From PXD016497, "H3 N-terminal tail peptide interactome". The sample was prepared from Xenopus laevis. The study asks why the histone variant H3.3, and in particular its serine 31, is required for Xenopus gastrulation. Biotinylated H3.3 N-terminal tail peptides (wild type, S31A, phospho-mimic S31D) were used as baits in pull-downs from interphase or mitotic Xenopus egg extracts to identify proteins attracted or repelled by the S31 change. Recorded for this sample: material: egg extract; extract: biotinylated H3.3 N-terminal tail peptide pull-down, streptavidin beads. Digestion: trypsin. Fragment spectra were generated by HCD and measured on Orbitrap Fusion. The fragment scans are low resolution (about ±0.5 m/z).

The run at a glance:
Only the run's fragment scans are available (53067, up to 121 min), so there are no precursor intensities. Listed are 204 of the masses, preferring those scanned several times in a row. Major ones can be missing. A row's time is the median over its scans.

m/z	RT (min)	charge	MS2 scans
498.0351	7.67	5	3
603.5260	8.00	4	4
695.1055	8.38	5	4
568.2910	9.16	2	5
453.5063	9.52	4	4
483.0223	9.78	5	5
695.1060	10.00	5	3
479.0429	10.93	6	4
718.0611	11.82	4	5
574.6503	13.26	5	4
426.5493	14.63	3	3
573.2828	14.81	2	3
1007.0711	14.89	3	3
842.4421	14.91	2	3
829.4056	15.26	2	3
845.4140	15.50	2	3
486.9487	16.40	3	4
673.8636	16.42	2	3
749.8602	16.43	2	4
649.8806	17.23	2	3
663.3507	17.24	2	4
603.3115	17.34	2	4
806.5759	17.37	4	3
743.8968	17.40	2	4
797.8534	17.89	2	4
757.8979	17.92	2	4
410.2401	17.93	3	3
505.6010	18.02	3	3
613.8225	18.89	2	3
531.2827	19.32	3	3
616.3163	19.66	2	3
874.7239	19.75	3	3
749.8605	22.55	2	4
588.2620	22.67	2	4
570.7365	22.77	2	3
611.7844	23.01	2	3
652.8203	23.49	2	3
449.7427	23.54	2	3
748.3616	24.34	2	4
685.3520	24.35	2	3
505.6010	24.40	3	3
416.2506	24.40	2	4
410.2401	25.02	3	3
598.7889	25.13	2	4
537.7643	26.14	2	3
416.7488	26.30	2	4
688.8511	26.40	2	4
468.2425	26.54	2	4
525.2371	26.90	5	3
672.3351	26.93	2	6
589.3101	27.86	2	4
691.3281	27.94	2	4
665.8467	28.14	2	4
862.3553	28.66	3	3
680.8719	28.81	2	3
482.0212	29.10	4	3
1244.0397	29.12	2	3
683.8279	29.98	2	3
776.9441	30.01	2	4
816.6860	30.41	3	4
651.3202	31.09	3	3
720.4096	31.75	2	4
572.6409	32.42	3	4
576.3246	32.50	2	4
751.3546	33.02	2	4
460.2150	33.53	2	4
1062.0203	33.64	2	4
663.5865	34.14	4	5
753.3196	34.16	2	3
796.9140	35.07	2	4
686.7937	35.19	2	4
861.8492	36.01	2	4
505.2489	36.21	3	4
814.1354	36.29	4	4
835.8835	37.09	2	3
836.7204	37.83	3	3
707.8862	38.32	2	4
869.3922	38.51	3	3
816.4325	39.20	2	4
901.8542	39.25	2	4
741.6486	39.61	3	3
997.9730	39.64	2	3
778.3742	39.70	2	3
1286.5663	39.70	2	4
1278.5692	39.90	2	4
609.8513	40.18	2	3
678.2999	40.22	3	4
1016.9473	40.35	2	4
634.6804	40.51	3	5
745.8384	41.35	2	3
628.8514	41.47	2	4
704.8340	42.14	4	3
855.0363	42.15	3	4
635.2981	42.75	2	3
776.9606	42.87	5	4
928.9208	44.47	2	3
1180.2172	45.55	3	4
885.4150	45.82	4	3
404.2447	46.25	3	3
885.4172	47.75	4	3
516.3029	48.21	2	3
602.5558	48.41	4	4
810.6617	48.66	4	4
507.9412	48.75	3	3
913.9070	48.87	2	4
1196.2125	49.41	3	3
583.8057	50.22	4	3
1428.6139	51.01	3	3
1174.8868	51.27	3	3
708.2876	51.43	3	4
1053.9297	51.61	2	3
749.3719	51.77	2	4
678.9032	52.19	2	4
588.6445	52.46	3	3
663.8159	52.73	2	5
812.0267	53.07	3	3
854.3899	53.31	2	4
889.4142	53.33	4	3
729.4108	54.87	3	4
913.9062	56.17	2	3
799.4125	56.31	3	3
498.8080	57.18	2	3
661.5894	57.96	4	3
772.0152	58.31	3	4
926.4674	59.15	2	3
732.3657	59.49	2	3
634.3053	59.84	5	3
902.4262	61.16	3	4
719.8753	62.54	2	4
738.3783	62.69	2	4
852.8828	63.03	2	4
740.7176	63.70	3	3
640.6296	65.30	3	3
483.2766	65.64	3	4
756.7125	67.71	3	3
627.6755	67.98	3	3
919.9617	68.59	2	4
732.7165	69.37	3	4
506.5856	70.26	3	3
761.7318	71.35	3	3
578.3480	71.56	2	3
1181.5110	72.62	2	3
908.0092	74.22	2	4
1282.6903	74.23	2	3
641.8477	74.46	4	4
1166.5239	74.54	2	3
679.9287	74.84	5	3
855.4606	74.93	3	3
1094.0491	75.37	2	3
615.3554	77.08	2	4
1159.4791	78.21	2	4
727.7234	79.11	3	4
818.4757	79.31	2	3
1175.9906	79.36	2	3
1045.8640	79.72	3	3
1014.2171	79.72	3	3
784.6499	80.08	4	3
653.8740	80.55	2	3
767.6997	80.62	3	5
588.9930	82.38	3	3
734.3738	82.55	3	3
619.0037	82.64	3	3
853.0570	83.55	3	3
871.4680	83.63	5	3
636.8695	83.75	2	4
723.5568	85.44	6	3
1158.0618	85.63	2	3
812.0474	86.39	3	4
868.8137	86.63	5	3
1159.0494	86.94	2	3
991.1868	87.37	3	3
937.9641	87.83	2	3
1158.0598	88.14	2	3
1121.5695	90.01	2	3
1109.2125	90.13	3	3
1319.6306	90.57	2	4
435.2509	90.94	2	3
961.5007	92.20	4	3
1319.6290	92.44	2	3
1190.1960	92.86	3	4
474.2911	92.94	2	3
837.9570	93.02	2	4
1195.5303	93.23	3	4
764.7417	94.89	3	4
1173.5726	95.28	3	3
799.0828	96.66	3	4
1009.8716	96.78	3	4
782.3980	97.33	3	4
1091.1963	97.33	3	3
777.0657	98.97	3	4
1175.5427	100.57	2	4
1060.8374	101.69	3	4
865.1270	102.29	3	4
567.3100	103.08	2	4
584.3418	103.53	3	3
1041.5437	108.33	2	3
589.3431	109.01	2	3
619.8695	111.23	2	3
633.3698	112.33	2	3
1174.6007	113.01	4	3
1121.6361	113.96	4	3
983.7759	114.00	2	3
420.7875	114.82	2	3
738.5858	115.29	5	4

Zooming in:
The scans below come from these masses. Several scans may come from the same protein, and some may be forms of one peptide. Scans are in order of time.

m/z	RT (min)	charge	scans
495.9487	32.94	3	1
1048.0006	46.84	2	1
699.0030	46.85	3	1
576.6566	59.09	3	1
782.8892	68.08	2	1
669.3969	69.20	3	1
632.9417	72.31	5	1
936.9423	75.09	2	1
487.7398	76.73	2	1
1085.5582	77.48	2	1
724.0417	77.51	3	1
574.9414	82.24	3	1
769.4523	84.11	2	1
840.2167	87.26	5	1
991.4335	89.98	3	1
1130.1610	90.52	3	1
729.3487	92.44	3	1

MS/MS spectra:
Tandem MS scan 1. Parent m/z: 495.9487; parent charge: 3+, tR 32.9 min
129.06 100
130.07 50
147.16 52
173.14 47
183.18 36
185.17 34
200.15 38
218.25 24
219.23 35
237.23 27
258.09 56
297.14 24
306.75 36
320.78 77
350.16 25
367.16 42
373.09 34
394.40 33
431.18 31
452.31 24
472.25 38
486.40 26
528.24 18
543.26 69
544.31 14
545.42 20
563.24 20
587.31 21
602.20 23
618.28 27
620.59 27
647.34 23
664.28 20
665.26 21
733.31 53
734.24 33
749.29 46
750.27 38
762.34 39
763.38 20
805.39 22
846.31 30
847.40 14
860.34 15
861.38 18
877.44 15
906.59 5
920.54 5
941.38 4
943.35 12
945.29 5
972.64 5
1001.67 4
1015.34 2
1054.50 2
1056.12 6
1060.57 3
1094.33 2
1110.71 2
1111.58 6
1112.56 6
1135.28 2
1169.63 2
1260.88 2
Candidate peptides:
#1 FVKPAPIDQELTK (firm, 99%)
Marked peaks:
129.06 100 y1-H2O
130.07 50 n/a
147.16 52 y1
173.14 47 n/a
183.18 36 n/a
185.17 34 n/a
200.15 38 n/a
218.25 24 n/a
219.23 35 a2
237.23 27 n/a
258.09 56 n/a
297.14 24 n/a
306.75 36 n/a
320.78 77 b6^2+
350.16 25 n/a
367.16 42 y6^2+
373.09 34 n/a
394.40 33 n/a
431.18 31 n/a
452.31 24 n/a
472.25 38 b4 or y8^2+
486.40 26 n/a
528.24 18 n/a
543.26 69 b5
544.31 14 b5 iso1
545.42 20 n/a
563.24 20 b10^2+
587.31 21 n/a
602.20 23 n/a
618.28 27 y5
620.59 27 y11^2+
647.34 23 n/a
664.28 20 n/a
665.26 21 n/a
733.31 53 y6
734.24 33 n/a
749.29 46 n/a
750.27 38 n/a
762.34 39 n/a
763.38 20 n/a
805.39 22 n/a
846.31 30 y7
847.40 14 y7 iso1
860.34 15 n/a
861.38 18 n/a
877.44 15 n/a
906.59 5 n/a
920.54 5 n/a
941.38 4 n/a
943.35 12 y8
945.29 5 n/a
972.64 5 n/a
1001.67 4 n/a
1015.34 2 n/a
1054.50 2 n/a
1056.12 6 n/a
1060.57 3 n/a
1094.33 2 n/a
1110.71 2 n/a
1111.58 6 y10
1112.56 6 n/a
1135.28 2 n/a
1169.63 2 n/a
1260.88 2 n/a

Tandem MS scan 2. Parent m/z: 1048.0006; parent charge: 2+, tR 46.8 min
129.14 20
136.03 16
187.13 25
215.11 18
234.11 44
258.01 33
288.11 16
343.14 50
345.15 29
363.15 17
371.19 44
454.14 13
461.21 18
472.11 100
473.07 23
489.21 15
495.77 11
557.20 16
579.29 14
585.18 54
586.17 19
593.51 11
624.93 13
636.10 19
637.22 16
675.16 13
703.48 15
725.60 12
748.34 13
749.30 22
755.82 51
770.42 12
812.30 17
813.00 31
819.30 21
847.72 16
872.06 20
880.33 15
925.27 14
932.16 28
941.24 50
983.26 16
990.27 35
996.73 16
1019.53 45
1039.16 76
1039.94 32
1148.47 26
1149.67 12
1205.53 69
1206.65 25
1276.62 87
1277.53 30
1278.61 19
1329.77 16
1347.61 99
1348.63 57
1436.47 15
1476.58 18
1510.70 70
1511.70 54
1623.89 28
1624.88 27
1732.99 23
Candidate peptides:
#1 DVQELYAAGENRLGTDESK (firm, 99%)
Marked peaks:
129.14 20 y1-H2O
136.03 16 immonium Y
187.13 25 a2
215.11 18 b2
234.11 44 y2
258.01 33 n/a
288.11 16 n/a
343.14 50 b3
345.15 29 y3-H2O
363.15 17 y3
371.19 44 n/a
454.14 13 b4-H2O
461.21 18 y4-NH3
472.11 100 b4
473.07 23 b4 iso1
489.21 15 n/a
495.77 11 n/a
557.20 16 a5
579.29 14 y5
585.18 54 b5
586.17 19 b5 iso1
593.51 11 n/a
624.93 13 n/a
636.10 19 n/a
637.22 16 n/a
675.16 13 n/a
703.48 15 n/a
725.60 12 n/a
748.34 13 b6
749.30 22 y7
755.82 51 y14^2+
770.42 12 n/a
812.30 17 y15^2+
813.00 31 n/a
819.30 21 b7
847.72 16 n/a
872.06 20 n/a
880.33 15 n/a
925.27 14 n/a
932.16 28 n/a
941.24 50 y17^2+
983.26 16 n/a
990.27 35 y18^2+
996.73 16 n/a
1019.53 45 y9
1039.16 76 precursor-H2O^2+
1039.94 32 n/a
1148.47 26 y10
1149.67 12 y10 iso1
1205.53 69 y11
1206.65 25 y11 iso1
1276.62 87 y12
1277.53 30 y12 iso1
1278.61 19 n/a
1329.77 16 n/a
1347.61 99 y13
1348.63 57 y13 iso1
1436.47 15 n/a
1476.58 18 n/a
1510.70 70 y14
1511.70 54 y14 iso1
1623.89 28 y15
1624.88 27 y15 iso1
1732.99 23 n/a

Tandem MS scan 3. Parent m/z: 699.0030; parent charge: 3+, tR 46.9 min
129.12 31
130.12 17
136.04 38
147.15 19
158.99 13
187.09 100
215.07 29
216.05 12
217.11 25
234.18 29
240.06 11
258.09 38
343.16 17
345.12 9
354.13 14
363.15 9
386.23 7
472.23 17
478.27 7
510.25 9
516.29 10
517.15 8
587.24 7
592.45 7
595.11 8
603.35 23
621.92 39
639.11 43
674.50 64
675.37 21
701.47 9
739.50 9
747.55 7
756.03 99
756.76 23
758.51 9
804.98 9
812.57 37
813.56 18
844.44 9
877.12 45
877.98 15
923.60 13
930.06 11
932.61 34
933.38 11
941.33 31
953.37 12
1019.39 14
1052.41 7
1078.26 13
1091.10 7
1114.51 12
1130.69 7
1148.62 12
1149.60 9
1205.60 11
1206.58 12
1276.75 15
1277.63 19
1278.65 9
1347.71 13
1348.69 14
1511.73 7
The same neutral mass as scan 2, at another charge and at about the same time. Shared peaks include scan 2's y9, y10, y11, y12, y13, y14^2+, y15^2+ and y17^2+.
Candidate peptides:
#1 DVQELYAAGENRLGTDESK (firm, 99%)
Marked peaks:
129.12 31 y1-H2O
130.12 17 n/a
136.04 38 immonium Y
147.15 19 y1
158.99 13 n/a
187.09 100 a2
215.07 29 b2
216.05 12 n/a
217.11 25 y2-NH3
234.18 29 y2
240.06 11 n/a
258.09 38 n/a
343.16 17 b3
345.12 9 y3-H2O
354.13 14 n/a
363.15 9 y3
386.23 7 n/a
472.23 17 b4
478.27 7 y4
510.25 9 y9^2+
516.29 10 n/a
517.15 8 n/a
587.24 7 n/a
592.45 7 n/a
595.11 8 n/a
603.35 23 y11^2+
621.92 39 n/a
639.11 43 y12^2+
674.50 64 y13^2+
675.37 21 n/a
701.47 9 n/a
739.50 9 n/a
747.55 7 n/a
756.03 99 y14^2+
756.76 23 n/a
758.51 9 n/a
804.98 9 n/a
812.57 37 y15^2+
813.56 18 n/a
844.44 9 n/a
877.12 45 y16^2+
877.98 15 n/a
923.60 13 n/a
930.06 11 n/a
932.61 34 n/a
933.38 11 n/a
941.33 31 y17^2+
953.37 12 n/a
1019.39 14 y9
1052.41 7 n/a
1078.26 13 n/a
1091.10 7 n/a
1114.51 12 n/a
1130.69 7 y10-H2O
1148.62 12 y10
1149.60 9 y10 iso1
1205.60 11 y11
1206.58 12 n/a
1276.75 15 y12
1277.63 19 n/a
1278.65 9 n/a
1347.71 13 y13
1348.69 14 y13 iso1
1511.73 7 n/a

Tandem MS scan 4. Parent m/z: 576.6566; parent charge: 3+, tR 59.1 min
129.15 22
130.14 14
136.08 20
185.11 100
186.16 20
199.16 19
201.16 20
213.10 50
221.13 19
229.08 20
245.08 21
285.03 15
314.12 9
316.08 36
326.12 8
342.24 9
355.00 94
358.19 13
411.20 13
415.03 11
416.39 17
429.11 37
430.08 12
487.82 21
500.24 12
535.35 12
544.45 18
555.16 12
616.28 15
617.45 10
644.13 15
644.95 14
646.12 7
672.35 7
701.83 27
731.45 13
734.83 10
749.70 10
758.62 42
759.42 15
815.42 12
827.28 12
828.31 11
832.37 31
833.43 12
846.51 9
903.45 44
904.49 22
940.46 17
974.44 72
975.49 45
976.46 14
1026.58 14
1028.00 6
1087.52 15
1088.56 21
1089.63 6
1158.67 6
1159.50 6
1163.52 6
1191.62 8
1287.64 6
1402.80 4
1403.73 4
Candidate peptides:
#1 VLIDEAIAATDAERIK (firm, 99%)
Marked peaks:
129.15 22 y1-H2O
130.14 14 n/a
136.08 20 n/a
185.11 100 a2
186.16 20 n/a
199.16 19 n/a
201.16 20 n/a
213.10 50 b2
221.13 19 b4^2+
229.08 20 n/a
245.08 21 n/a
285.03 15 n/a
314.12 9 n/a
316.08 36 n/a
326.12 8 b3
342.24 9 n/a
355.00 94 n/a
358.19 13 n/a
411.20 13 n/a
415.03 11 n/a
416.39 17 y3
429.11 37 n/a
430.08 12 n/a
487.82 21 y9^2+
500.24 12 n/a
535.35 12 y10-H2O^2+
544.45 18 y10^2+
555.16 12 n/a
616.28 15 y5
617.45 10 n/a
644.13 15 y12^2+
644.95 14 n/a
646.12 7 n/a
672.35 7 n/a
701.83 27 y13^2+
731.45 13 y6
734.83 10 b14^2+
749.70 10 n/a
758.62 42 y14^2+
759.42 15 n/a
815.42 12 y7-NH3 or y15^2+
827.28 12 n/a
828.31 11 n/a
832.37 31 y7
833.43 12 y7 iso1
846.51 9 n/a
903.45 44 y8
904.49 22 y8 iso1
940.46 17 n/a
974.44 72 y9
975.49 45 y9 iso1
976.46 14 n/a
1026.58 14 n/a
1028.00 6 n/a
1087.52 15 y10
1088.56 21 n/a
1089.63 6 n/a
1158.67 6 y11
1159.50 6 n/a
1163.52 6 n/a
1191.62 8 n/a
1287.64 6 y12
1402.80 4 y13
1403.73 4 y13 iso1

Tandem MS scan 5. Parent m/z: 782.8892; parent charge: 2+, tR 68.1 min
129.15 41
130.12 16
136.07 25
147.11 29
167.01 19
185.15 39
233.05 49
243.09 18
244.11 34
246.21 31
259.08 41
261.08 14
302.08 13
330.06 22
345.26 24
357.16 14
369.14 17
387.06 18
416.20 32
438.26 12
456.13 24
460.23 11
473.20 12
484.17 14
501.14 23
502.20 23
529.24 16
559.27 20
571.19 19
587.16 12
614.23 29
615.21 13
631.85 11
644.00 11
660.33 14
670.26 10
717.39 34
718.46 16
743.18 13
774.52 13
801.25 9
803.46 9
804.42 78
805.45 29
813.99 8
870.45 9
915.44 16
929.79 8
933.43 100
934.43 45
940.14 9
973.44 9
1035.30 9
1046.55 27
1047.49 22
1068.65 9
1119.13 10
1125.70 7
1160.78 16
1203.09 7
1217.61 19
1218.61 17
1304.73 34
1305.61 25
Candidate peptides:
#1 EMSGNLESGMLAVVK (firm, 99%)
Marked peaks:
129.15 41 y1-H2O
130.12 16 n/a
136.07 25 n/a
147.11 29 y1
167.01 19 n/a
185.15 39 n/a
233.05 49 a2
243.09 18 b2-H2O
244.11 34 n/a
246.21 31 y2
259.08 41 n/a
261.08 14 b2
302.08 13 n/a
330.06 22 b3-H2O
345.26 24 y3
357.16 14 n/a
369.14 17 n/a
387.06 18 b4-H2O
416.20 32 y4
438.26 12 n/a
456.13 24 n/a
460.23 11 n/a
473.20 12 n/a
484.17 14 n/a
501.14 23 b5-H2O
502.20 23 b5-NH3
529.24 16 y5
559.27 20 n/a
571.19 19 n/a
587.16 12 n/a
614.23 29 b6-H2O
615.21 13 n/a
631.85 11 n/a
644.00 11 n/a
660.33 14 y6
670.26 10 n/a
717.39 34 y7
718.46 16 n/a
743.18 13 b7-H2O
774.52 13 n/a
801.25 9 n/a
803.46 9 n/a
804.42 78 y8
805.45 29 y8 iso1
813.99 8 n/a
870.45 9 n/a
915.44 16 y9-H2O
929.79 8 n/a
933.43 100 y9
934.43 45 y9 iso1
940.14 9 n/a
973.44 9 n/a
1035.30 9 n/a
1046.55 27 y10
1047.49 22 y10 iso1
1068.65 9 n/a
1119.13 10 n/a
1125.70 7 n/a
1160.78 16 n/a
1203.09 7 n/a
1217.61 19 y12
1218.61 17 y12 iso1
1304.73 34 y13
1305.61 25 y13 iso1

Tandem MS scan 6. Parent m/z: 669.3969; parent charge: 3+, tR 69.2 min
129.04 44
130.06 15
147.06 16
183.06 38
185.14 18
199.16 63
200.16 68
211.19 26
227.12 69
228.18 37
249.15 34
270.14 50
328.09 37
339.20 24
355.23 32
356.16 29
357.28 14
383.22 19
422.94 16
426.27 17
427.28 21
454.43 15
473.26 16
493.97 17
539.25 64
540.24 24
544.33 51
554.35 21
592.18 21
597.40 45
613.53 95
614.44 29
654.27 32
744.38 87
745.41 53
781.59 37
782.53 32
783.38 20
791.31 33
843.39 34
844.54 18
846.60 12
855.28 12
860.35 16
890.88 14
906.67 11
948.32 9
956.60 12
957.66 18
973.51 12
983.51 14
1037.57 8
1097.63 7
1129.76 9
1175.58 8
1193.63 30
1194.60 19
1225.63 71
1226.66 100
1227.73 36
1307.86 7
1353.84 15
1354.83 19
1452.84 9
Candidate peptides:
#1 LLAQQVQPGDIVSIAGLRK (firm, 99%)
Marked peaks:
129.04 44 y1-H2O
130.06 15 n/a
147.06 16 y1
183.06 38 n/a
185.14 18 n/a
199.16 63 a2
200.16 68 n/a
211.19 26 n/a
227.12 69 b2
228.18 37 n/a
249.15 34 n/a
270.14 50 a3
328.09 37 n/a
339.20 24 n/a
355.23 32 n/a
356.16 29 n/a
357.28 14 n/a
383.22 19 n/a
422.94 16 n/a
426.27 17 b4
427.28 21 n/a
454.43 15 n/a
473.26 16 y4
493.97 17 n/a
539.25 64 n/a
540.24 24 n/a
544.33 51 y5
554.35 21 b5
592.18 21 n/a
597.40 45 n/a
613.53 95 y12^2+
614.44 29 n/a
654.27 32 n/a
744.38 87 y7
745.41 53 y7 iso1
781.59 37 n/a
782.53 32 n/a
783.38 20 n/a
791.31 33 y15^2+
843.39 34 y8
844.54 18 y8 iso1
846.60 12 n/a
855.28 12 y16^2+
860.35 16 b8-H2O
890.88 14 y17^2+
906.67 11 n/a
948.32 9 n/a
956.60 12 y9
957.66 18 n/a
973.51 12 n/a
983.51 14 n/a
1037.57 8 n/a
1097.63 7 n/a
1129.76 9 n/a
1175.58 8 n/a
1193.63 30 n/a
1194.60 19 n/a
1225.63 71 y12
1226.66 100 n/a
1227.73 36 n/a
1307.86 7 n/a
1353.84 15 y13
1354.83 19 n/a
1452.84 9 y14

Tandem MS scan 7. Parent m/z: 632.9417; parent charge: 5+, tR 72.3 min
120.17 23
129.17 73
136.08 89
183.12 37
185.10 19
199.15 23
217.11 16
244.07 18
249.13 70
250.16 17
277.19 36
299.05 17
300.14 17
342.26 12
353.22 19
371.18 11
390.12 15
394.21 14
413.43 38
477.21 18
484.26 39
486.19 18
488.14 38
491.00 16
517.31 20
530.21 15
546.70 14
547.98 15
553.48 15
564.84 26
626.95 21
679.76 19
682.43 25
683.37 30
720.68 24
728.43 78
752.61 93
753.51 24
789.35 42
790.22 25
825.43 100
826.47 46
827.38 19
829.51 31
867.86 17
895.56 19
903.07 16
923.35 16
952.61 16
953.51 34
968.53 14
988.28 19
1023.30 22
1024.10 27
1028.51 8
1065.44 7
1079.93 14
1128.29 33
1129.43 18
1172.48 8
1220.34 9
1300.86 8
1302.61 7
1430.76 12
Candidate peptides:
#1 YLIATSEQPIAALHRDEWLKPEDLPVR (firm, 99%)
Marked peaks:
120.17 23 n/a
129.17 73 n/a
136.08 89 immonium Y
183.12 37 n/a
185.10 19 n/a
199.15 23 n/a
217.11 16 n/a
244.07 18 n/a
249.13 70 a2
250.16 17 n/a
277.19 36 b2
299.05 17 n/a
300.14 17 n/a
342.26 12 n/a
353.22 19 y3-H2O
371.18 11 y3
390.12 15 b3
394.21 14 n/a
413.43 38 y7^2+
477.21 18 y8^2+
484.26 39 y4
486.19 18 n/a
488.14 38 n/a
491.00 16 n/a
517.31 20 n/a
530.21 15 n/a
546.70 14 n/a
547.98 15 n/a
553.48 15 n/a
564.84 26 n/a
626.95 21 y10^2+
679.76 19 n/a
682.43 25 y17^3+ or y11-H2O^2+
683.37 30 n/a
720.68 24 n/a
728.43 78 y6
752.61 93 y19^3+
753.51 24 n/a
789.35 42 n/a
790.22 25 n/a
825.43 100 y7
826.47 46 y7 iso1
827.38 19 n/a
829.51 31 n/a
867.86 17 n/a
895.56 19 y14^2+
903.07 16 n/a
923.35 16 n/a
952.61 16 n/a
953.51 34 y8
968.53 14 n/a
988.28 19 n/a
1023.30 22 y17^2+
1024.10 27 n/a
1028.51 8 n/a
1065.44 7 n/a
1079.93 14 y18^2+
1128.29 33 y19^2+
1129.43 18 n/a
1172.48 8 n/a
1220.34 9 n/a
1300.86 8 n/a
1302.61 7 n/a
1430.76 12 n/a

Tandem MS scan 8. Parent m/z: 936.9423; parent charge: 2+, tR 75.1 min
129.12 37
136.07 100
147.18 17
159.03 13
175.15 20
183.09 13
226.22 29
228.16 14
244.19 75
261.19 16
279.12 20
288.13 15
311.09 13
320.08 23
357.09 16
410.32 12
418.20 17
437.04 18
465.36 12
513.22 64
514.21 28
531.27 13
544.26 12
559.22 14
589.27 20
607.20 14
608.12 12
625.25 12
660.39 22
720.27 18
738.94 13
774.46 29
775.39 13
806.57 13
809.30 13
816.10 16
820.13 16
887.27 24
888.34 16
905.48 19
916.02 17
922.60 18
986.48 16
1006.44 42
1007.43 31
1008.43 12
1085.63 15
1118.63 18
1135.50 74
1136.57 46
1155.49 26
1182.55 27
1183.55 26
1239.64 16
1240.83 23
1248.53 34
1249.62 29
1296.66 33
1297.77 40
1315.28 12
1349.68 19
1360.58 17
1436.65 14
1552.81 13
Candidate peptides:
#1 SAYDSTIETMNFPQIR (firm, 99%)
Marked peaks:
129.12 37 n/a
136.07 100 immonium Y
147.18 17 n/a
159.03 13 b2
175.15 20 y1
183.09 13 n/a
226.22 29 n/a
228.16 14 n/a
244.19 75 n/a
261.19 16 n/a
279.12 20 n/a
288.13 15 y2
311.09 13 n/a
320.08 23 n/a
357.09 16 n/a
410.32 12 n/a
418.20 17 n/a
437.04 18 b4
465.36 12 n/a
513.22 64 y4
514.21 28 y4 iso1
531.27 13 n/a
544.26 12 n/a
559.22 14 n/a
589.27 20 n/a
607.20 14 b6-H2O
608.12 12 n/a
625.25 12 b6
660.39 22 y5
720.27 18 b7-H2O
738.94 13 n/a
774.46 29 y6
775.39 13 y6 iso1
806.57 13 n/a
809.30 13 n/a
816.10 16 n/a
820.13 16 n/a
887.27 24 y7-H2O
888.34 16 y7-H2O iso1
905.48 19 y7
916.02 17 n/a
922.60 18 n/a
986.48 16 n/a
1006.44 42 y8
1007.43 31 y8 iso1
1008.43 12 n/a
1085.63 15 n/a
1118.63 18 n/a
1135.50 74 y9
1136.57 46 y9 iso1
1155.49 26 n/a
1182.55 27 n/a
1183.55 26 n/a
1239.64 16 n/a
1240.83 23 n/a
1248.53 34 y10
1249.62 29 y10 iso1
1296.66 33 n/a
1297.77 40 n/a
1315.28 12 n/a
1349.68 19 y11
1360.58 17 b12
1436.65 14 y12
1552.81 13 n/a

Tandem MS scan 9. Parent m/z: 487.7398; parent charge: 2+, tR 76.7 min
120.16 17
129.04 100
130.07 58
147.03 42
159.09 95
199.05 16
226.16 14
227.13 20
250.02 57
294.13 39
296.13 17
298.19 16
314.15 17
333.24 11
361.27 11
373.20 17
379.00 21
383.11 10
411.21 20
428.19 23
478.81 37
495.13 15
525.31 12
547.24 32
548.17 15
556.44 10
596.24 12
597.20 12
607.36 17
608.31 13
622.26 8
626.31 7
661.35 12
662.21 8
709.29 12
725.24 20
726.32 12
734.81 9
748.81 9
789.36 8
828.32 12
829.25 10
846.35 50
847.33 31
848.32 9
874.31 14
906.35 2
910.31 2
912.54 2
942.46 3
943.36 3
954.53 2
Candidate peptides:
#1 KGQNPAECK (firm, 99%)
Marked peaks:
120.16 17 n/a
129.04 100 y1-H2O
130.07 58 n/a
147.03 42 y1
159.09 95 n/a
199.05 16 n/a
226.16 14 n/a
227.13 20 n/a
250.02 57 y2
294.13 39 n/a
296.13 17 b3-H2O
298.19 16 n/a
314.15 17 b3
333.24 11 n/a
361.27 11 n/a
373.20 17 n/a
379.00 21 y3
383.11 10 n/a
411.21 20 b4-NH3
428.19 23 b4
478.81 37 precursor-H2O^2+
495.13 15 n/a
525.31 12 b5
547.24 32 y5
548.17 15 y5 iso1
556.44 10 n/a
596.24 12 b6
597.20 12 n/a
607.36 17 n/a
608.31 13 n/a
622.26 8 n/a
626.31 7 n/a
661.35 12 y6
662.21 8 n/a
709.29 12 n/a
725.24 20 b7
726.32 12 b7 iso1
734.81 9 n/a
748.81 9 n/a
789.36 8 y7
828.32 12 b8
829.25 10 n/a
846.35 50 y8
847.33 31 y8 iso1
848.32 9 n/a
874.31 14 n/a
906.35 2 n/a
910.31 2 n/a
912.54 2 n/a
942.46 3 n/a
943.36 3 n/a
954.53 2 n/a

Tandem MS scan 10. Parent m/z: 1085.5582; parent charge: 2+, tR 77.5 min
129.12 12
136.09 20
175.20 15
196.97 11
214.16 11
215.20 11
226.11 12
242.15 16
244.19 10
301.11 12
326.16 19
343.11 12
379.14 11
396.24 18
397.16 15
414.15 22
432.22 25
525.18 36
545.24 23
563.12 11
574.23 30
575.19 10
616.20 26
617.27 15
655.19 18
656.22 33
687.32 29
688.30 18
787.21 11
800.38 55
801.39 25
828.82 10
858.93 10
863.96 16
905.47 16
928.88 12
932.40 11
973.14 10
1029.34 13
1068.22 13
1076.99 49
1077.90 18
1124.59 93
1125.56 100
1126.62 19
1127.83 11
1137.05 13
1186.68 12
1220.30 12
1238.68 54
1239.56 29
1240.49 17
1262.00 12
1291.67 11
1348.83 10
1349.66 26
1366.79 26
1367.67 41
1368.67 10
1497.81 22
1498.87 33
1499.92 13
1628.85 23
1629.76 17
Candidate peptides:
#1 QLTAQMMQNPQVLAALQER (firm, 99%)
Marked peaks:
129.12 12 n/a
136.09 20 n/a
175.20 15 y1
196.97 11 n/a
214.16 11 a2
215.20 11 n/a
226.11 12 n/a
242.15 16 b2
244.19 10 n/a
301.11 12 n/a
326.16 19 b3-NH3
343.11 12 b3
379.14 11 n/a
396.24 18 b4-H2O
397.16 15 n/a
414.15 22 b4
432.22 25 y3
525.18 36 b5-NH3
545.24 23 y4
563.12 11 n/a
574.23 30 n/a
575.19 10 n/a
616.20 26 y5
617.27 15 n/a
655.19 18 b6-H2O
656.22 33 b6-NH3
687.32 29 y6
688.30 18 n/a
787.21 11 b7-NH3
800.38 55 y7
801.39 25 y7 iso1
828.82 10 n/a
858.93 10 n/a
863.96 16 n/a
905.47 16 n/a
928.88 12 n/a
932.40 11 b8
973.14 10 n/a
1029.34 13 b9-NH3
1068.22 13 n/a
1076.99 49 precursor-H2O^2+
1077.90 18 n/a
1124.59 93 y10
1125.56 100 b10-H2O
1126.62 19 b10-H2O iso1
1127.83 11 n/a
1137.05 13 n/a
1186.68 12 n/a
1220.30 12 n/a
1238.68 54 y11
1239.56 29 y11 iso1
1240.49 17 n/a
1262.00 12 n/a
1291.67 11 n/a
1348.83 10 n/a
1349.66 26 y12-NH3
1366.79 26 y12
1367.67 41 n/a
1368.67 10 n/a
1497.81 22 y13
1498.87 33 n/a
1499.92 13 n/a
1628.85 23 y14
1629.76 17 y14 iso1

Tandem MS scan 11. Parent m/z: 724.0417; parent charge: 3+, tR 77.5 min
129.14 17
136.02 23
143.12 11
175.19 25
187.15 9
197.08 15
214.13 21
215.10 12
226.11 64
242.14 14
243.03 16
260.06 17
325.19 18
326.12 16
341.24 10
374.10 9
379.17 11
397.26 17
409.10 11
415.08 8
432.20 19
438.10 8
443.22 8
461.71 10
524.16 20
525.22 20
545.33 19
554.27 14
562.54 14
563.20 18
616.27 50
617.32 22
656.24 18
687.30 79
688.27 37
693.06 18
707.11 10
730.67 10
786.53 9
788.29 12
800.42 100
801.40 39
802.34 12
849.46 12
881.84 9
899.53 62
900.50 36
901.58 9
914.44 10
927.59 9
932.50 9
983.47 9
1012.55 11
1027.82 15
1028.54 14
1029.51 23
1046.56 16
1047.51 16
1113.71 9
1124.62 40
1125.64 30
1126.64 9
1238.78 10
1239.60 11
Same neutral mass as scan 10, at another charge and at about the same time. Recurring here: that scan's y1, y3, y4, y5, y6, y7, y10 and y11.
Candidate peptides:
#1 QLTAQMMQNPQVLAALQER (firm, 99%)
Marked peaks:
129.14 17 n/a
136.02 23 n/a
143.12 11 n/a
175.19 25 y1
187.15 9 n/a
197.08 15 n/a
214.13 21 a2
215.10 12 n/a
226.11 64 n/a
242.14 14 b2
243.03 16 n/a
260.06 17 n/a
325.19 18 b3-H2O
326.12 16 n/a
341.24 10 n/a
374.10 9 n/a
379.17 11 n/a
397.26 17 n/a
409.10 11 n/a
415.08 8 y3-NH3
432.20 19 y3
438.10 8 n/a
443.22 8 n/a
461.71 10 n/a
524.16 20 n/a
525.22 20 b5-NH3
545.33 19 y4
554.27 14 n/a
562.54 14 n/a
563.20 18 b10-H2O^2+ or y10^2+
616.27 50 y5
617.32 22 y5 iso1
656.24 18 b6-NH3
687.30 79 y6
688.27 37 y6 iso1
693.06 18 n/a
707.11 10 n/a
730.67 10 n/a
786.53 9 n/a
788.29 12 n/a
800.42 100 y7
801.40 39 y7 iso1
802.34 12 n/a
849.46 12 n/a
881.84 9 n/a
899.53 62 y8
900.50 36 y8 iso1
901.58 9 n/a
914.44 10 y16^2+ or b8-H2O
927.59 9 n/a
932.50 9 b8
983.47 9 n/a
1012.55 11 y18-H2O^2+
1027.82 15 n/a
1028.54 14 n/a
1029.51 23 n/a
1046.56 16 b9
1047.51 16 n/a
1113.71 9 n/a
1124.62 40 y10
1125.64 30 y10 iso1
1126.64 9 n/a
1238.78 10 y11
1239.60 11 n/a

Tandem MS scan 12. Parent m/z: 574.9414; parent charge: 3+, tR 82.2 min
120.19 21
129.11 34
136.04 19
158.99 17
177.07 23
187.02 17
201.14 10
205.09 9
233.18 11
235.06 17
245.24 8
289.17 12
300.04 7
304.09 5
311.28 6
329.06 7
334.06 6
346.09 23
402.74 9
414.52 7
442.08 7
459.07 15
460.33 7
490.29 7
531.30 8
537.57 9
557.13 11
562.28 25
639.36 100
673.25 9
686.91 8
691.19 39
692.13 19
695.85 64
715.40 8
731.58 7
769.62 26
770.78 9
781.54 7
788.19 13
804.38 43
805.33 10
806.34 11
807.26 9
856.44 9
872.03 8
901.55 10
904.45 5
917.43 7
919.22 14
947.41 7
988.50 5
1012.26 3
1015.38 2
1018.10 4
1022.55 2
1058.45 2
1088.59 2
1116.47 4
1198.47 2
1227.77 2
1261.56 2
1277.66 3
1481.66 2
Candidate peptides:
#1 GFGTDEQAIIECLGNR (firm, 99%)
Marked peaks:
120.19 21 immonium F
129.11 34 n/a
136.04 19 n/a
158.99 17 n/a
177.07 23 a2
187.02 17 b2-H2O
201.14 10 n/a
205.09 9 b2
233.18 11 n/a
235.06 17 n/a
245.24 8 n/a
289.17 12 y2
300.04 7 n/a
304.09 5 n/a
311.28 6 n/a
329.06 7 y3-NH3
334.06 6 n/a
346.09 23 y3
402.74 9 y7^2+
414.52 7 n/a
442.08 7 y4-NH3
459.07 15 y4 or y8^2+
460.33 7 n/a
490.29 7 n/a
531.30 8 n/a
537.57 9 n/a
557.13 11 n/a
562.28 25 y5
639.36 100 n/a
673.25 9 y6-H2O
686.91 8 n/a
691.19 39 y6
692.13 19 y6 iso1
695.85 64 n/a
715.40 8 n/a
731.58 7 y13^2+
769.62 26 n/a
770.78 9 n/a
781.54 7 n/a
788.19 13 b8-H2O
804.38 43 y7
805.33 10 y7 iso1
806.34 11 b8
807.26 9 n/a
856.44 9 n/a
872.03 8 n/a
901.55 10 n/a
904.45 5 n/a
917.43 7 y8
919.22 14 b9
947.41 7 n/a
988.50 5 y9
1012.26 3 n/a
1015.38 2 b10-NH3
1018.10 4 n/a
1022.55 2 n/a
1058.45 2 n/a
1088.59 2 n/a
1116.47 4 y10
1198.47 2 n/a
1227.77 2 n/a
1261.56 2 n/a
1277.66 3 n/a
1481.66 2 n/a

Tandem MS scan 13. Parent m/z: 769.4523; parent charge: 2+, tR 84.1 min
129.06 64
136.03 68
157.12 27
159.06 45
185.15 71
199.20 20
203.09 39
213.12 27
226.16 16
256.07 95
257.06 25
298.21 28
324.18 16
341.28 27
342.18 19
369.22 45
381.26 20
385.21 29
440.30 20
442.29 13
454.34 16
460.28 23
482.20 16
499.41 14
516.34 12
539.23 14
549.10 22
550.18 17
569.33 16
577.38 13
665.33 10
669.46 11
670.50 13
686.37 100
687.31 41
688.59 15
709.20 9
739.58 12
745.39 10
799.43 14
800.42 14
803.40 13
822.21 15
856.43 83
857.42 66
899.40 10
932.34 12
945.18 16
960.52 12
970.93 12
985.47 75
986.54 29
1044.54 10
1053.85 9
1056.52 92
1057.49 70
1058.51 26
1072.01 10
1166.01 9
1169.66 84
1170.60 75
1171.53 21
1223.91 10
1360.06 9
Candidate peptides:
#1 AIAIIAEGIPEALTR (firm, 99%)
Marked peaks:
129.06 64 n/a
136.03 68 n/a
157.12 27 a2 or y1-H2O
159.06 45 n/a
185.15 71 b2
199.20 20 n/a
203.09 39 n/a
213.12 27 n/a
226.16 16 n/a
256.07 95 b3
257.06 25 n/a
298.21 28 n/a
324.18 16 n/a
341.28 27 a4
342.18 19 n/a
369.22 45 b4
381.26 20 n/a
385.21 29 n/a
440.30 20 n/a
442.29 13 y4-H2O
454.34 16 a5
460.28 23 y4
482.20 16 b5
499.41 14 n/a
516.34 12 n/a
539.23 14 n/a
549.10 22 n/a
550.18 17 n/a
569.33 16 n/a
577.38 13 n/a
665.33 10 n/a
669.46 11 n/a
670.50 13 n/a
686.37 100 y6
687.31 41 y6 iso1
688.59 15 n/a
709.20 9 n/a
739.58 12 n/a
745.39 10 n/a
799.43 14 y7
800.42 14 n/a
803.40 13 n/a
822.21 15 n/a
856.43 83 y8
857.42 66 n/a
899.40 10 n/a
932.34 12 n/a
945.18 16 n/a
960.52 12 n/a
970.93 12 n/a
985.47 75 y9
986.54 29 y9 iso1
1044.54 10 n/a
1053.85 9 n/a
1056.52 92 y10
1057.49 70 y10 iso1
1058.51 26 n/a
1072.01 10 n/a
1166.01 9 n/a
1169.66 84 y11
1170.60 75 y11 iso1
1171.53 21 n/a
1223.91 10 n/a
1360.06 9 n/a

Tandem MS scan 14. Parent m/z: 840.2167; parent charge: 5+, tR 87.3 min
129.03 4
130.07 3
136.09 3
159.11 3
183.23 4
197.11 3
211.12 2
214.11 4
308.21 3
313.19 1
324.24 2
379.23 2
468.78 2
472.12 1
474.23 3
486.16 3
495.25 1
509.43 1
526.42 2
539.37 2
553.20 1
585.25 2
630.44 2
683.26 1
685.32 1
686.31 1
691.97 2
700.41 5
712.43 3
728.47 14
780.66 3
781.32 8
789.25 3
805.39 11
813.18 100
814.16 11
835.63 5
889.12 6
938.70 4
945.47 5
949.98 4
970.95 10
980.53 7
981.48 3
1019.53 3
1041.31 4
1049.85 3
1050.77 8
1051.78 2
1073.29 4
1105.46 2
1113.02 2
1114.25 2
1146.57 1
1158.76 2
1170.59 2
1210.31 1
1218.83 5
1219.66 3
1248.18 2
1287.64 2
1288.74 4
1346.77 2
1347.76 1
Candidate peptides:
#1 VNPSQTHNNLYNWGQESGAPILTDDVSLQVFMDHLKK with an M+1 precursor (tentative, 50%)
#2 VNPSQTHNNLYNWGQESGAPILTDDVSLQ[+0.9840]VFMDHLKK (speculative, 35%)
Marked peaks for the first candidate:
129.03 4 n/a
130.07 3 n/a
136.09 3 immonium Y
159.11 3 immonium W
183.23 4 n/a
197.11 3 b2-NH3
211.12 2 n/a
214.11 4 b2
308.21 3 n/a
313.19 1 n/a
324.24 2 n/a
379.23 2 n/a
468.78 2 n/a
472.12 1 n/a
474.23 3 n/a
486.16 3 n/a
495.25 1 n/a
509.43 1 n/a
526.42 2 n/a
539.37 2 n/a
553.20 1 n/a
585.25 2 n/a
630.44 2 n/a
683.26 1 n/a
685.32 1 n/a
686.31 1 n/a
691.97 2 b12^2+
700.41 5 n/a
712.43 3 n/a
728.47 14 n/a
780.66 3 y13^2+
781.32 8 n/a
789.25 3 n/a
805.39 11 n/a
813.18 100 b14^2+
814.16 11 n/a
835.63 5 n/a
889.12 6 n/a
938.70 4 n/a
945.47 5 n/a
949.98 4 n/a
970.95 10 y26-H2O^3+
980.53 7 n/a
981.48 3 n/a
1019.53 3 n/a
1041.31 4 n/a
1049.85 3 n/a
1050.77 8 n/a
1051.78 2 n/a
1073.29 4 n/a
1105.46 2 n/a
1113.02 2 n/a
1114.25 2 n/a
1146.57 1 n/a
1158.76 2 n/a
1170.59 2 n/a
1210.31 1 n/a
1218.83 5 n/a
1219.66 3 n/a
1248.18 2 n/a
1287.64 2 n/a
1288.74 4 n/a
1346.77 2 n/a
1347.76 1 n/a

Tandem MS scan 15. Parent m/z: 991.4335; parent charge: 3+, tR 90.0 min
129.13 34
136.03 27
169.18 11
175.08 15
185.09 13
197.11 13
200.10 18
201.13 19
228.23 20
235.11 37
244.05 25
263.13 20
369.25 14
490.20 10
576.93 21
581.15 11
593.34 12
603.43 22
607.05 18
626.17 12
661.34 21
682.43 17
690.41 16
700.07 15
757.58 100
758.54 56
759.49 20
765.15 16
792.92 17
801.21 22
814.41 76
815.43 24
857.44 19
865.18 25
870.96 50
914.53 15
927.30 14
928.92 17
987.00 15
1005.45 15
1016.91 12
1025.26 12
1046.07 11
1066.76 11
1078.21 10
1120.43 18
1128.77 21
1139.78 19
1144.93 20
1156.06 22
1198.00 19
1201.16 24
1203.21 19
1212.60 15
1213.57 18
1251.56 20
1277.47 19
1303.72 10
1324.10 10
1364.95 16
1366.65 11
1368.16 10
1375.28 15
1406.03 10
Candidate peptides: not identified

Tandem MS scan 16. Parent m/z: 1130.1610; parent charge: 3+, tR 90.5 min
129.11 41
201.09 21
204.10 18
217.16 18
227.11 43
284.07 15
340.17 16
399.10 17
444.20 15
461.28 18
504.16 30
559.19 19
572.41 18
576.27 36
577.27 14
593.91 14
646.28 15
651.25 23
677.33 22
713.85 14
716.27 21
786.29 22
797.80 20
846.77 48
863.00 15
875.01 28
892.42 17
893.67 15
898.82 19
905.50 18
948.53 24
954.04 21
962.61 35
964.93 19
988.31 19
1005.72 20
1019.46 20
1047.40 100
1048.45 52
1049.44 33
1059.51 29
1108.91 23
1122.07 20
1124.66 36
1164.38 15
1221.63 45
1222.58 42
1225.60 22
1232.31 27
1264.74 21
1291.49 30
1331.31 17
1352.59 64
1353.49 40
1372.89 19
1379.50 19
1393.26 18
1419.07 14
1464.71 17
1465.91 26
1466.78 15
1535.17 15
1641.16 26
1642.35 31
Candidate peptides:
#1 MRSEPDESDPFSFDGPEIM[+15.9949]GCT[-18.0106]GCLIDWKK (fair, 75%)
#2 MRSEPDESDPFSFDGPE[-18.0106]IM[+15.9949]GCTGCLIDWKK (speculative, 10%)
Marked peaks for the first candidate:
129.11 41 y1-H2O
201.09 21 n/a
204.10 18 n/a
217.16 18 n/a
227.11 43 n/a
284.07 15 n/a
340.17 16 n/a
399.10 17 n/a
444.20 15 y3-NH3
461.28 18 y3
504.16 30 b4
559.19 19 n/a
572.41 18 n/a
576.27 36 y4
577.27 14 y4 iso1
593.91 14 n/a
646.28 15 b11^2+
651.25 23 n/a
677.33 22 n/a
713.85 14 n/a
716.27 21 b6
786.29 22 n/a
797.80 20 y14^2+
846.77 48 y15^2+
863.00 15 n/a
875.01 28 y16^2+
892.42 17 n/a
893.67 15 n/a
898.82 19 n/a
905.50 18 y7
948.53 24 n/a
954.04 21 n/a
962.61 35 b17^2+ or y8
964.93 19 n/a
988.31 19 n/a
1005.72 20 y27^3+ or y18^2+
1019.46 20 n/a
1047.40 100 b9
1048.45 52 b9 iso1
1049.44 33 n/a
1059.51 29 n/a
1108.91 23 n/a
1122.07 20 n/a
1124.66 36 n/a
1164.38 15 n/a
1221.63 45 n/a
1222.58 42 n/a
1225.60 22 n/a
1232.31 27 n/a
1264.74 21 n/a
1291.49 30 b11
1331.31 17 n/a
1352.59 64 y12
1353.49 40 y12 iso1
1372.89 19 n/a
1379.50 19 n/a
1393.26 18 n/a
1419.07 14 n/a
1464.71 17 b27^2+
1465.91 26 n/a
1466.78 15 n/a
1535.17 15 n/a
1641.16 26 n/a
1642.35 31 n/a

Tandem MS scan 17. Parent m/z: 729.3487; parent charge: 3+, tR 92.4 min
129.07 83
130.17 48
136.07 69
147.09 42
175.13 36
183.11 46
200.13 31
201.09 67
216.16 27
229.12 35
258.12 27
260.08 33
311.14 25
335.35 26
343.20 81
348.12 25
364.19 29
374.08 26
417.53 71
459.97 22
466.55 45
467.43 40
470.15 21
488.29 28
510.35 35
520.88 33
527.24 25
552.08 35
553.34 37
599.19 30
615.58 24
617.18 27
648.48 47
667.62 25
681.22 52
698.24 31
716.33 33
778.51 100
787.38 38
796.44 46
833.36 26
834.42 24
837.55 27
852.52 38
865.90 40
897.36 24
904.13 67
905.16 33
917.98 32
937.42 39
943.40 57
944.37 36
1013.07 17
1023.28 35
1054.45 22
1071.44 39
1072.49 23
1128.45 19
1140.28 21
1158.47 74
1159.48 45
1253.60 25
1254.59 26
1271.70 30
Candidate peptides:
#1 EVMQEVAQLSQFDEELYK (firm, 99%)
Marked peaks:
129.07 83 y1-H2O
130.17 48 n/a
136.07 69 immonium Y
147.09 42 y1
175.13 36 n/a
183.11 46 n/a
200.13 31 n/a
201.09 67 a2
216.16 27 n/a
229.12 35 b2
258.12 27 n/a
260.08 33 n/a
311.14 25 n/a
335.35 26 n/a
343.20 81 n/a
348.12 25 n/a
364.19 29 n/a
374.08 26 n/a
417.53 71 n/a
459.97 22 n/a
466.55 45 n/a
467.43 40 n/a
470.15 21 b4-H2O
488.29 28 b4
510.35 35 n/a
520.88 33 n/a
527.24 25 n/a
552.08 35 n/a
553.34 37 n/a
599.19 30 b5-H2O
615.58 24 n/a
617.18 27 b5
648.48 47 n/a
667.62 25 n/a
681.22 52 y5
698.24 31 b6-H2O
716.33 33 b6
778.51 100 n/a
787.38 38 b7
796.44 46 y6
833.36 26 n/a
834.42 24 n/a
837.55 27 n/a
852.52 38 n/a
865.90 40 n/a
897.36 24 b8-H2O
904.13 67 n/a
905.16 33 n/a
917.98 32 n/a
937.42 39 n/a
943.40 57 y7
944.37 36 y7 iso1
1013.07 17 n/a
1023.28 35 n/a
1054.45 22 y8-NH3
1071.44 39 y8
1072.49 23 y8 iso1
1128.45 19 n/a
1140.28 21 n/a
1158.47 74 y9
1159.48 45 y9 iso1
1253.60 25 y10-H2O
1254.59 26 y10-NH3
1271.70 30 y10

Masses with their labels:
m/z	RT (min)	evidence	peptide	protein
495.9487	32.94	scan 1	FVKPAPIDQELTK	sars1.S
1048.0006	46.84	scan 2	DVQELYAAGENRLGTDESK	anxa11.S
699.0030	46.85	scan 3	DVQELYAAGENRLGTDESK	anxa11.S
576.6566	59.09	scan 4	VLIDEAIAATDAERIK	sars1.S
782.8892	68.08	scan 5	EMSGNLESGMLAVVK	anxa11.S
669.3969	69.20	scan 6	LLAQQVQPGDIVSIAGLRK	Bromo domain-containing protein (A0A974D544)
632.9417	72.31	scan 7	YLIATSEQPIAALHRDEWLKPEDLPVR	sars1.S
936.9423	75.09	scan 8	SAYDSTIETMNFPQIR	acly.L
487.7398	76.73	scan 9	KGQNPAECK	nap1l1-a
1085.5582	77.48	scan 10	QLTAQMMQNPQVLAALQER	nap1l1-a (or a close relative)
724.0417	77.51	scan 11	QLTAQMMQNPQVLAALQER	nap1l1-a (or a close relative)
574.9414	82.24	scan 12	GFGTDEQAIIECLGNR	anxa11.S
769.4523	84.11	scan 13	AIAIIAEGIPEALTR	acly.L
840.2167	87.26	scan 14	VNPSQTHNNLYNWGQESGAPILTDDVSLQVFMDHLKK with an M+1 precursor (uncertain)	sec23a.S
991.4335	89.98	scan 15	unknown	-
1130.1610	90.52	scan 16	MRSEPDESDPFSFDGPEIM[+15.9949]GCT[-18.0106]GCLIDWKK (site uncertain)	nap1l1-a (or a close relative)
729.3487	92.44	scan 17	EVMQEVAQLSQFDEELYK	sars1.S

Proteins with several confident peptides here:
- Scans 1, 4, 7 and 17: 4 peptides of Serine--tRNA ligase, cytoplasmic (sars1.S, A0A1L8H748). These scans cover residues 107-122, 231-248, 266-292 and 469-481 of its 511 residues.
- Scans 2, 3, 5 and 12: 3 peptides of Annexin (anxa11.S, Q641H0). These scans cover residues 212-227, 357-375 and 410-424 of its 502 residues.
- Scans 8 and 13: 2 peptides of ATP-citrate synthase (acly.L, A0A8J0TTH1). These scans cover residues 578-608 of its 1102 residues.
- Scans 9, 10, 11 and 16: 3 peptides of Nucleosome assembly protein 1-like 1-A (nap1l1-a, Q4U0Y4). These scans cover residues 38-56, 235-264 and 382-390 of its 392 residues. 2 of the peptides could also come from a close relative.